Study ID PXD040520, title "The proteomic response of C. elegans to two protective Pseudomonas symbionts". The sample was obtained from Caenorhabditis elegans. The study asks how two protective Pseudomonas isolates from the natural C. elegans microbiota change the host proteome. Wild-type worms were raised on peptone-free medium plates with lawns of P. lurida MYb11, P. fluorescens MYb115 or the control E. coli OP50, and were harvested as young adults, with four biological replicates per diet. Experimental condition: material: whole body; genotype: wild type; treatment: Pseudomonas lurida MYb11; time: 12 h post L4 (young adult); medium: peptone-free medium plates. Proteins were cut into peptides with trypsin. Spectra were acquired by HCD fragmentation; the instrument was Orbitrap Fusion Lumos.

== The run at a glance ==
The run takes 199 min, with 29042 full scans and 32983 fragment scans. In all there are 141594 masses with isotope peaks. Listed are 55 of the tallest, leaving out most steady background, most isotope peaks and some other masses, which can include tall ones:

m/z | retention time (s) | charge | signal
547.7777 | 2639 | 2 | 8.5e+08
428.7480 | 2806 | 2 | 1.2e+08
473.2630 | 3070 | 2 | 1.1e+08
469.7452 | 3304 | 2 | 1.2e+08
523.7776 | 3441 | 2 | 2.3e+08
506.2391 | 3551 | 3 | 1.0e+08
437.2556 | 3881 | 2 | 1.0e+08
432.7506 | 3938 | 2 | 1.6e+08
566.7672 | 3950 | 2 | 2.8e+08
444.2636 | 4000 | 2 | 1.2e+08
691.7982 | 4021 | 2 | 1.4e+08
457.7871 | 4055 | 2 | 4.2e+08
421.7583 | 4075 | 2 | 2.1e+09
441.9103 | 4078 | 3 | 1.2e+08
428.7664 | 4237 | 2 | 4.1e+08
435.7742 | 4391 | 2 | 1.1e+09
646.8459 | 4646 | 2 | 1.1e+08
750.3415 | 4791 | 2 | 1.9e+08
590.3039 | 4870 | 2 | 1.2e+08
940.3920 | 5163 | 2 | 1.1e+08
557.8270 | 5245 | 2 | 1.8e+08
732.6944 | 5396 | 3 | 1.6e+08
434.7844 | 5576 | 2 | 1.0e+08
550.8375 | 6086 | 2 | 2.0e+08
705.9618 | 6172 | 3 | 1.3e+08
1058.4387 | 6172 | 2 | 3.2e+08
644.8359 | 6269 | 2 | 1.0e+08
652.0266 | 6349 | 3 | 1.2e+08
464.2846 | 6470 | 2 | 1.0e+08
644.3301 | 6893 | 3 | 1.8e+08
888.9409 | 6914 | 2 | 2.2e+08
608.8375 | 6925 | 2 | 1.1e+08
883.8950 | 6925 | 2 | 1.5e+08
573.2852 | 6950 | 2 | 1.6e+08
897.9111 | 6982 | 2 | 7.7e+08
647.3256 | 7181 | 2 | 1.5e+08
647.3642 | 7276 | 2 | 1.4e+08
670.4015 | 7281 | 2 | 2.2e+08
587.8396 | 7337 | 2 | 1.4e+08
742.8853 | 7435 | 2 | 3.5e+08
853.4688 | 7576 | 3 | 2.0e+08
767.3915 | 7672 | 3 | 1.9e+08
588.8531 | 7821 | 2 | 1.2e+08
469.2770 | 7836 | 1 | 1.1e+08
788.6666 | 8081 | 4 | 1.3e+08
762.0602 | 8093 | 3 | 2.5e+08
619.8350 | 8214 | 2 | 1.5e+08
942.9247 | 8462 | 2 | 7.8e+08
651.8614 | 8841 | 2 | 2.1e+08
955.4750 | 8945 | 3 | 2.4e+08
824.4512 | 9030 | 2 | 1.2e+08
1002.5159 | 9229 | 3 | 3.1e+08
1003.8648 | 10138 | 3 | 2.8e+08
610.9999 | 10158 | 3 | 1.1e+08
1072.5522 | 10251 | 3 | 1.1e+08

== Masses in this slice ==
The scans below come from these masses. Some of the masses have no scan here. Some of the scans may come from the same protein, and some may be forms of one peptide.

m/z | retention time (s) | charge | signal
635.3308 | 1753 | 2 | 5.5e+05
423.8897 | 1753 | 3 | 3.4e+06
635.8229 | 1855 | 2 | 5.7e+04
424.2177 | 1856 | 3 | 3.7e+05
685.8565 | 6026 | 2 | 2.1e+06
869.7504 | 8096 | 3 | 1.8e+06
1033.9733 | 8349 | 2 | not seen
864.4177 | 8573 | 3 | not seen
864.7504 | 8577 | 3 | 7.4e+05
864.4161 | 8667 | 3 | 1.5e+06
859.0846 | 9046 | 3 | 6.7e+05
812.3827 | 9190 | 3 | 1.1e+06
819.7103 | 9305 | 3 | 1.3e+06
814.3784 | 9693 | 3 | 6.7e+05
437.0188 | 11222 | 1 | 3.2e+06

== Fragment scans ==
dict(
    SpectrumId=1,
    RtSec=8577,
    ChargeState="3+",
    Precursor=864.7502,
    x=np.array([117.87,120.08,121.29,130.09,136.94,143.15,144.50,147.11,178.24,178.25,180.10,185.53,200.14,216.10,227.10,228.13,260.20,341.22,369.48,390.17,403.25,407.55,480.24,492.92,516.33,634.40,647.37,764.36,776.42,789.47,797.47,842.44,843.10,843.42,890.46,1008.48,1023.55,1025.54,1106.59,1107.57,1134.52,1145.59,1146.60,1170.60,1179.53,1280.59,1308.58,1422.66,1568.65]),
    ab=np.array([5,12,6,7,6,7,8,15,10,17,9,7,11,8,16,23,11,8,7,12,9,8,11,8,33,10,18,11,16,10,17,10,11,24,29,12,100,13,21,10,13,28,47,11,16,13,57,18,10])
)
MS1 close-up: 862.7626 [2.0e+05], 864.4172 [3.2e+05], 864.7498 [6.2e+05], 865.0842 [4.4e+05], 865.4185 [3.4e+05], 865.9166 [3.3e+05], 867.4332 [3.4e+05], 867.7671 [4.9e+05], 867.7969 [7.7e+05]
Ranked matches:
1. RVFIMENC(cam)EELM(ox)PEYLNFIK at M+1 (very high)
Marked peaks: 120.08 -> b2-NH3²⁺, 130.09 -> y1-NH3, 147.11 -> y1, 200.14 -> int. LN-CO, 227.10 -> int. PE, 228.13 -> int. LN, 260.20 -> y2, 390.17 -> int. ELM(ox), 403.25 -> b3, 516.33 -> b4, 634.40 -> y5, 647.37 -> b5, 764.36 -> int. PEYLNF, 776.42 -> b6, 797.47 -> y6, 890.46 -> b7, 1023.55 -> y8, 1106.59 -> y9-CH4SO, 1170.60 -> y9, 1179.53 -> b9, 1280.59 -> a10, 1308.58 -> b10

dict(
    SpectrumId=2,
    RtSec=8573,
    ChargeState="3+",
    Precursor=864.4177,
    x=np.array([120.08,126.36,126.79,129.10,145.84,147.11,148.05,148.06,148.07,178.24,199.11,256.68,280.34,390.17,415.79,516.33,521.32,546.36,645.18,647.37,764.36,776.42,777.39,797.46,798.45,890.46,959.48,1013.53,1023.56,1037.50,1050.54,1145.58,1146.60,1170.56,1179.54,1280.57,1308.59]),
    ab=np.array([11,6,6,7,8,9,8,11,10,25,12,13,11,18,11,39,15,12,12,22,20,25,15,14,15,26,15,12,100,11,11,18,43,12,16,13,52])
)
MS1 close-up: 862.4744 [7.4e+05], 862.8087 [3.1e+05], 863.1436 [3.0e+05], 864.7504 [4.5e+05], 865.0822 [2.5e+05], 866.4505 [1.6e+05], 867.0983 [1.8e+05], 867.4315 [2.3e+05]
Ranked matches:
1. RVFIMENC(cam)EELM(ox)PEYLNFIK (very high)
Marked peaks: 120.08 -> Imm-F, 129.10 -> y1-H2O, 147.11 -> y1, 516.33 -> b4, 521.32 -> y4, 647.37 -> b5, 776.42 -> b6, 797.46 -> y6, 890.46 -> b7, 1023.56 -> y8, 1179.54 -> b9, 1308.59 -> b10

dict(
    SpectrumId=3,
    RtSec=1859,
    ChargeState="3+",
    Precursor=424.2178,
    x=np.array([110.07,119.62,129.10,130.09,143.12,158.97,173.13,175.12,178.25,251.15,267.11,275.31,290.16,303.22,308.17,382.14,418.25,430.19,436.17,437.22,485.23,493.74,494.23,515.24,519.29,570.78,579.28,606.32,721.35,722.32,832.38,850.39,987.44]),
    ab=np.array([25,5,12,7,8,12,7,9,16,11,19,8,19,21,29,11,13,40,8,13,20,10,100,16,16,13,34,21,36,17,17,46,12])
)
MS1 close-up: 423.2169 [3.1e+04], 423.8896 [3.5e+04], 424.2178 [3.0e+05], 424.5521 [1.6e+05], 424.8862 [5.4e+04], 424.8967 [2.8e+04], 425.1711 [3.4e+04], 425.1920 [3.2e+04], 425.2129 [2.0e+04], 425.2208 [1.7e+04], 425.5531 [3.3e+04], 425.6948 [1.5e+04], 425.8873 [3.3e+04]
Ranked matches:
1. LGIHEDSTN(deam)RK (very high)
Marked peaks: 110.07 -> Imm-H, 129.10 -> y1-H2O, 130.09 -> y1-NH3, 143.12 -> a2, 251.15 -> int. IH, 267.11 -> int. HE, 303.22 -> y2, 308.17 -> int. GIH, 382.14 -> int. HED, 418.25 -> y3, 437.22 -> int. GIHE, 485.23 -> y8-H2O²⁺, 494.23 -> y8²⁺, 519.29 -> y4, 570.78 -> y10-NH3²⁺, 579.28 -> y10²⁺, 606.32 -> y5, 721.35 -> y6, 832.38 -> y7-H2O, 850.39 -> y7, 987.44 -> y8

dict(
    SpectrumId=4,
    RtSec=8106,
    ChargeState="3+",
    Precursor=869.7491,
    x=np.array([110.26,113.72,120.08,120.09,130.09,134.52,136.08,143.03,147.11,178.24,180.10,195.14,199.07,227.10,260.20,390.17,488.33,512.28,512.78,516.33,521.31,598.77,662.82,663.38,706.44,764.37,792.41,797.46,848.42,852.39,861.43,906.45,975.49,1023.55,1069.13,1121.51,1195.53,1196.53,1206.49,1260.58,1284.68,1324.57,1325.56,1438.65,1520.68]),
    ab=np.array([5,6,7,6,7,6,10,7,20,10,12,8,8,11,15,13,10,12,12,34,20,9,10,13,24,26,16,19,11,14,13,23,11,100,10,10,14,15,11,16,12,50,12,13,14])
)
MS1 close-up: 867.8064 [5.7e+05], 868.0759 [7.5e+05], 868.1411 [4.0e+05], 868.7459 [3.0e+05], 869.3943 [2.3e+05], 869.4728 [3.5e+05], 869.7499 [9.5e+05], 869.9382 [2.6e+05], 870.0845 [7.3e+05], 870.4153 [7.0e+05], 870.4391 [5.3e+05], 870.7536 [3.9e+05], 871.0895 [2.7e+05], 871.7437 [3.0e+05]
Relative to scan 2, the neutral mass is about 15.99 Da heavier. The peaks in common include scan 2's b4, y1, y4, y6 and y8. Shifted by that mass: that scan's b6 to 792.41, b7 to 906.45, b9 to 1195.53, b10 to 1324.57.
Ranked matches:
1. RVFIM(ox)ENC(cam)EELM(ox)PEYLNFIK (very high)
Marked peaks: 120.08 -> Imm-F, 130.09 -> y1-NH3, 136.08 -> Imm-Y, 147.11 -> y1, 227.10 -> int. PE, 260.20 -> y2, 390.17 -> int. IM(ox)E, 488.33 -> a4, 512.28 -> y8²⁺, 512.78 -> y8²⁺+i, 516.33 -> b4, 521.31 -> y4, 764.37 -> int. PEYLNF, 792.41 -> b6, 797.46 -> y6, 848.42 -> p-CH4SO³⁺, 906.45 -> b7, 1023.55 -> y8, 1195.53 -> b9, 1196.53 -> b9+i, 1260.58 -> b10-CH4SO, 1324.57 -> b10

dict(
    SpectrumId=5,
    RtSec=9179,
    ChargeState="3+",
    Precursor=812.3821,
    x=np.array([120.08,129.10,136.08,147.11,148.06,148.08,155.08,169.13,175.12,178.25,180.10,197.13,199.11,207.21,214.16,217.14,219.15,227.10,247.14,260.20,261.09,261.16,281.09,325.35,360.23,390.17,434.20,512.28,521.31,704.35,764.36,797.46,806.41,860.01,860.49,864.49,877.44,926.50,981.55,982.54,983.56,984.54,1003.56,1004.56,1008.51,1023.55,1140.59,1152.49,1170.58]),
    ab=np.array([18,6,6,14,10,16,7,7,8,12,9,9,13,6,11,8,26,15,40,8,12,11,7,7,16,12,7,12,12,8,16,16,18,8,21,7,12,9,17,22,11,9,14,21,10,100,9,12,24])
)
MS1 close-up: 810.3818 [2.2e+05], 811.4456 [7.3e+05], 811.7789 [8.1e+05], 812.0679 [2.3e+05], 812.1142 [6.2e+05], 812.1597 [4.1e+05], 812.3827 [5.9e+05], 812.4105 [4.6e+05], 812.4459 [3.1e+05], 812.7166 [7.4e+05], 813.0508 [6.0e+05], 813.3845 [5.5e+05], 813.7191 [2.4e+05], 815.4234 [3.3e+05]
Relative to scan 2, this peptide measures about 156.11 Da lighter. Recurring here: scan 2's y1, y4, y6 and y8. Moved by the same mass: scan 2's b4 to 360.23 (b3 here), b10 to 1152.49 (b9 here).
Ranked matches:
1. VFIMENC(cam)EELM(ox)PEYLNFIK (high)
Marked peaks: 120.08 -> Imm-F, 129.10 -> y1-H2O, 136.08 -> Imm-Y, 147.11 -> y1, 199.11 -> int. PE-CO, 219.15 -> a2, 227.10 -> int. PE, 247.14 -> b2, 260.20 -> y2, 261.09 -> int. ME, 261.16 -> y4²⁺, 360.23 -> b3, 390.17 -> int. PEY, 512.28 -> y8²⁺, 521.31 -> y4, 764.36 -> int. PEYLNF, 797.46 -> y6, 926.50 -> y7, 1023.55 -> y8, 1152.49 -> b9, 1170.58 -> y9

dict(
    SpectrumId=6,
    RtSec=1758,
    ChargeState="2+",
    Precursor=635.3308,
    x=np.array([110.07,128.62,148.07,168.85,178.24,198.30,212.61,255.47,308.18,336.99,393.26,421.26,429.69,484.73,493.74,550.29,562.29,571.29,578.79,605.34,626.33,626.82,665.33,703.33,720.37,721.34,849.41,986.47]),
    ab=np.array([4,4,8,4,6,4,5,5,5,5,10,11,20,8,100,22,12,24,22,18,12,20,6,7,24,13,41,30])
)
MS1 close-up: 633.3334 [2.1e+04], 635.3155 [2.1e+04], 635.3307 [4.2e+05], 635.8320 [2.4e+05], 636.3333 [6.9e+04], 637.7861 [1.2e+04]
Against scan 3, this peptide measures about 0.98 Da lighter. Shifted by that mass, divided by the ion's charge: scan 3's y5 to 605.34, y6 to 720.37, y7 to 849.41, y8 to 986.47, y8²⁺ to 493.74.
Ranked matches:
1. LGIHEDSTNRK (very high)
Marked peaks: 110.07 -> Imm-H, 393.26 -> a4, 421.26 -> b4, 484.73 -> y8-H2O²⁺, 493.74 -> y8²⁺, 562.29 -> b10²⁺, 578.79 -> y10²⁺, 605.34 -> y5, 626.33 -> p-H2O²⁺, 626.82 -> p-NH3²⁺, 665.33 -> b6, 720.37 -> y6, 849.41 -> y7, 986.47 -> y8

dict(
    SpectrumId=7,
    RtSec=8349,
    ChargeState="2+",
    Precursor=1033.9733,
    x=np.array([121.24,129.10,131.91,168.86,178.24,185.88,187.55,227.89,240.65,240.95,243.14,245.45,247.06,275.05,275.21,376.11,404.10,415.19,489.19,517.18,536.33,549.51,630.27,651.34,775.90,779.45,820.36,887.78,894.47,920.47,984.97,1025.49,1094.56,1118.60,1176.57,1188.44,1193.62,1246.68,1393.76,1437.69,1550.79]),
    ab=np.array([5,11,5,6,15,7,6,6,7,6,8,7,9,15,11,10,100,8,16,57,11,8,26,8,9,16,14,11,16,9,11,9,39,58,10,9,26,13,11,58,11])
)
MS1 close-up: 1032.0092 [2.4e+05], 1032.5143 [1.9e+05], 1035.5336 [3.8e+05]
Ranked matches:
1. C(pyrocam)MELIDEVAEDKDNFKK (moderate)
Marked peaks: 129.10 -> y1-H2O, 243.14 -> int. EL, 247.06 -> a2, 275.05 -> b2, 275.21 -> y2, 376.11 -> a3, 404.10 -> b3, 415.19 -> int. DEVA, 489.19 -> a4, 517.18 -> b4, 536.33 -> y4, 630.27 -> b5, 651.34 -> y5, 775.90 -> y13²⁺, 779.45 -> y6, 894.47 -> y7, 1025.49 -> p-NH3²⁺, 1094.56 -> y9, 1193.62 -> y10, 1437.69 -> y12, 1550.79 -> y13

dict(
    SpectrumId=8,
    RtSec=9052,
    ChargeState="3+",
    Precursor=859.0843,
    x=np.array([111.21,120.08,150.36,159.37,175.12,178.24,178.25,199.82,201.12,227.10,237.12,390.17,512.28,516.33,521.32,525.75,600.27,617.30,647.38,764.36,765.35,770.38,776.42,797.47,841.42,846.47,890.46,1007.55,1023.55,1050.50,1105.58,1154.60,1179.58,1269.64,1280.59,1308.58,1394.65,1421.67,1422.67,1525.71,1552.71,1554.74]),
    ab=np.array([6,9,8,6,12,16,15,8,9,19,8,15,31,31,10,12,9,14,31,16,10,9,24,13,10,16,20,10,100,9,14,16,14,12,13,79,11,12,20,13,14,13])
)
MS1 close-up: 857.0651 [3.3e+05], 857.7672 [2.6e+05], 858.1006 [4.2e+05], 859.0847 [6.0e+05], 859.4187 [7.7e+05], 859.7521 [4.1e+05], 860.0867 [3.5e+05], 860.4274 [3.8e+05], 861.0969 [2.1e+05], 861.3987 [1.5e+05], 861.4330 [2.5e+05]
Compared with scan 2, the neutral mass is about 16.00 Da lighter. Recurring here: that scan's b4, b5, b6, b7, b10, y4, y6 and y8.
Ranked matches:
1. RVFIMENC(cam)EELMPEYLNFIK (high)
Marked peaks: 120.08 -> b2-NH3²⁺, 227.10 -> int. PE, 390.17 -> int. PEY, 512.28 -> y8²⁺, 516.33 -> b4, 521.32 -> y4, 525.75 -> b8²⁺, 617.30 -> int. PEYLN, 647.38 -> b5, 776.42 -> b6, 797.47 -> y6, 890.46 -> b7, 1023.55 -> y8, 1050.50 -> b8, 1154.60 -> y9, 1280.59 -> a10, 1308.58 -> b10, 1421.67 -> b11, 1422.67 -> b11+i, 1552.71 -> b12

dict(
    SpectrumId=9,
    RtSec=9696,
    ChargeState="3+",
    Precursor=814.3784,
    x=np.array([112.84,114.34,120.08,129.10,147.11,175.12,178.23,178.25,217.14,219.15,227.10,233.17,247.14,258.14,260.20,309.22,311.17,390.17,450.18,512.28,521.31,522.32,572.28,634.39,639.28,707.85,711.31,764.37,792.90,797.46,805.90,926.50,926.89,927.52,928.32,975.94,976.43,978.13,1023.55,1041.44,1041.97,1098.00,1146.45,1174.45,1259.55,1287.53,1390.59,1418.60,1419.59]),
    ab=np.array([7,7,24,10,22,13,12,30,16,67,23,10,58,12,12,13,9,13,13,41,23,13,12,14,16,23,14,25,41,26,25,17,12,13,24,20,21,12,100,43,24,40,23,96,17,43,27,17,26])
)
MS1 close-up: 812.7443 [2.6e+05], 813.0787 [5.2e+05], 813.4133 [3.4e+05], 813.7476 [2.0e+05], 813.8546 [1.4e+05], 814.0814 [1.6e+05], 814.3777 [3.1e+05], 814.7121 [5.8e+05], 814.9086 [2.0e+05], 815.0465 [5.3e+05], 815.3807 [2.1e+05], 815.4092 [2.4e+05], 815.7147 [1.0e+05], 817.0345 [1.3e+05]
Against scan 5, this peptide measures about 5.99 Da heavier. Shared peaks include that scan's b2, y1, y2, y4, y6, y7, y8 and y8²⁺.
Ranked matches:
1. VFIMENC(cam)EELMPEYLNFIK with a sodium ion in place of a proton (+21.982 Da); the site is not settled (high)
Marked peaks: 120.08 -> Imm-F, 129.10 -> y1-H2O, 147.11 -> y1, 219.15 -> a2, 227.10 -> int. PE, 247.14 -> b2, 260.20 -> y2, 390.17 -> int. PEY, 512.28 -> y8²⁺, 521.31 -> y4, 634.39 -> y5, 764.37 -> int. PEYLNF, 797.46 -> y6, 926.50 -> y7, 975.94 -> y15²⁺, 1023.55 -> y8, 1041.44 -> y16²⁺, 1098.00 -> y17²⁺, 1146.45 -> a9, 1174.45 -> b9, 1259.55 -> a10, 1287.53 -> b10, 1390.59 -> a11, 1418.60 -> b11

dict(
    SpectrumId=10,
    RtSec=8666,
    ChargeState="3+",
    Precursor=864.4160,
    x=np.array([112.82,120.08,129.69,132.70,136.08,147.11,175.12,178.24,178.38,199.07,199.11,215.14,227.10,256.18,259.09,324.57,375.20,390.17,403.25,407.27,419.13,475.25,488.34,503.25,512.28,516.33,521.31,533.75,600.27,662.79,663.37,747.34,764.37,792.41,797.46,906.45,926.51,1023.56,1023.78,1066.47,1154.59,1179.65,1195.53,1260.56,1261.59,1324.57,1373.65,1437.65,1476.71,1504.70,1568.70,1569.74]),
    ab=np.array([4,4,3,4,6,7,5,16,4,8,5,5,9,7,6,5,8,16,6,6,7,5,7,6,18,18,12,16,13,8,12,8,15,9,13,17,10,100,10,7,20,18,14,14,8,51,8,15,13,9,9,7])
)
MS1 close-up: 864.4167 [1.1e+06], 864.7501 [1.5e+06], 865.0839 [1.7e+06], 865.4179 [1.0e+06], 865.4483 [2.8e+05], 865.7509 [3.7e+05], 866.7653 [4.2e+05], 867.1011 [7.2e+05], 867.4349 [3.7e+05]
Same precursor as scan 2, but 2 min later. A modification may sit on another residue here, which would move the fragments between the two sites. Shared peaks include that scan's b4, y1, y4, y6 and y8.
Ranked matches:
1. RVFIM(ox)ENC(cam)EELMPEYLNFIK (very high)
Marked peaks: 120.08 -> Imm-F, 136.08 -> Imm-Y, 147.11 -> y1, 199.11 -> int. PE-CO, 227.10 -> int. PE, 256.18 -> b2, 259.09 -> int. EE, 375.20 -> int. LNF, 390.17 -> int. IM(ox)E, 403.25 -> b3, 407.27 -> y3, 419.13 -> int. C(cam)EE, 488.34 -> a4, 512.28 -> y8²⁺, 516.33 -> b4, 521.31 -> y4, 533.75 -> b8²⁺, 662.79 -> b10²⁺, 663.37 -> b5, 792.41 -> b6, 797.46 -> y6, 906.45 -> b7, 926.51 -> y7, 1023.56 -> y8, 1066.47 -> b8, 1154.59 -> y9, 1195.53 -> b9, 1324.57 -> b10, 1437.65 -> b11, 1504.70 -> b12-CH4SO, 1568.70 -> b12

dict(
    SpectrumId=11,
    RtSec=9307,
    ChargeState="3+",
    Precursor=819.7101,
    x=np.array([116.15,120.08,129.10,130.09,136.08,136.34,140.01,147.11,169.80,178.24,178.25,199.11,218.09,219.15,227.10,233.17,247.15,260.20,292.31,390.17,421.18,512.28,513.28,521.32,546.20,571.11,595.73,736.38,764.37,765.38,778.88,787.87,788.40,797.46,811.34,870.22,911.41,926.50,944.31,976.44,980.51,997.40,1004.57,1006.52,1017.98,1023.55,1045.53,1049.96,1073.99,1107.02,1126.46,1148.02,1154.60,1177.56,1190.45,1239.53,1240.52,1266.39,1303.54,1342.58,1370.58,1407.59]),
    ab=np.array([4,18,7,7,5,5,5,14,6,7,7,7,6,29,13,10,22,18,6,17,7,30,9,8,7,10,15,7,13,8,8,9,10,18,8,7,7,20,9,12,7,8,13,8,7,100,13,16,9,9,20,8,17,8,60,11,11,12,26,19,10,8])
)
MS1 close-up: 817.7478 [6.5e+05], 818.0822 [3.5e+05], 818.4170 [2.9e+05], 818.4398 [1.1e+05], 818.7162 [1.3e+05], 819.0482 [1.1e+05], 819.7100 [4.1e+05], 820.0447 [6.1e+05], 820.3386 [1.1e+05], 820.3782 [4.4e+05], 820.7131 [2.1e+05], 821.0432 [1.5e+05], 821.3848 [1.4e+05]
Relative to scan 9, this peptide measures about 16.00 Da heavier. Shared peaks include scan 9's b2, y1, y2, y4, y6, y7, y8 and y8²⁺. Shifted by that mass: scan 9's b9 to 1190.45, b10 to 1303.54.
Ranked matches:
1. VFIM(ox)ENC(cam)EELMPEYLNFIK with a sodium ion in place of a proton (+21.982 Da) (unlocalised) (high)
Marked peaks: 120.08 -> Imm-F, 129.10 -> y1-H2O, 130.09 -> y1-NH3, 136.08 -> Imm-Y, 147.11 -> y1, 199.11 -> int. PE-CO, 219.15 -> a2, 227.10 -> int. PE, 247.15 -> b2, 260.20 -> y2, 390.17 -> int. IM(ox)E, 512.28 -> y8²⁺, 521.32 -> y4, 764.37 -> int. PEYLNF, 765.38 -> y12-H2O²⁺, 797.46 -> y6, 911.41 -> y14²⁺, 926.50 -> y7, 1006.52 -> y8-NH3, 1023.55 -> y8, 1126.46 -> b9-CH4SO, 1154.60 -> y9, 1190.45 -> b9, 1239.53 -> b10-CH4SO, 1303.54 -> b10, 1370.58 -> b11-CH4SO

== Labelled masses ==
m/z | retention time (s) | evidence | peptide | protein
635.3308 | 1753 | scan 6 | LGIHEDSTNRK | hsp-90
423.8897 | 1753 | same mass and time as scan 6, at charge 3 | LGIHEDSTNRK | hsp-90
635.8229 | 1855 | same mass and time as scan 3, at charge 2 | LGIHEDSTN(deam)RK | hsp-90
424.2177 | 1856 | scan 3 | LGIHEDSTN(deam)RK | hsp-90
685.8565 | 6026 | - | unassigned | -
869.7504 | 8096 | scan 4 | RVFIM(ox)ENC(cam)EELM(ox)PEYLNFIK | hsp-90
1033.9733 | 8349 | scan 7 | C(pyrocam)MELIDEVAEDKDNFKK (uncertain) | hsp-90, if the peptide is right
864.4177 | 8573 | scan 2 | RVFIMENC(cam)EELM(ox)PEYLNFIK | hsp-90
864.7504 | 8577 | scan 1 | RVFIMENC(cam)EELM(ox)PEYLNFIK at M+1 | hsp-90
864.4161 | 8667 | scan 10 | RVFIM(ox)ENC(cam)EELMPEYLNFIK | hsp-90
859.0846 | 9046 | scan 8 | RVFIMENC(cam)EELMPEYLNFIK | hsp-90
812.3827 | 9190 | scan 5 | VFIMENC(cam)EELM(ox)PEYLNFIK | hsp-90
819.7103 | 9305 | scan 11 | VFIM(ox)ENC(cam)EELMPEYLNFIK and a sodium ion in place of a proton (+21.982 Da), position not fixed by the fragments | hsp-90
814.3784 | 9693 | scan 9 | VFIMENC(cam)EELMPEYLNFIK + a sodium ion in place of a proton (+21.982 Da) (site open) | hsp-90
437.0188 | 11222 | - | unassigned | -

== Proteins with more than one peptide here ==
- Scans 1, 2, 3, 4, 5, 6, 8, 9, 10 and 11: 3 peptides of Heat shock protein 90 (hsp-90, Q18688). These scans cover residues 338-357 and 418-428 of its 702 residues. Scan 7 may belong here too.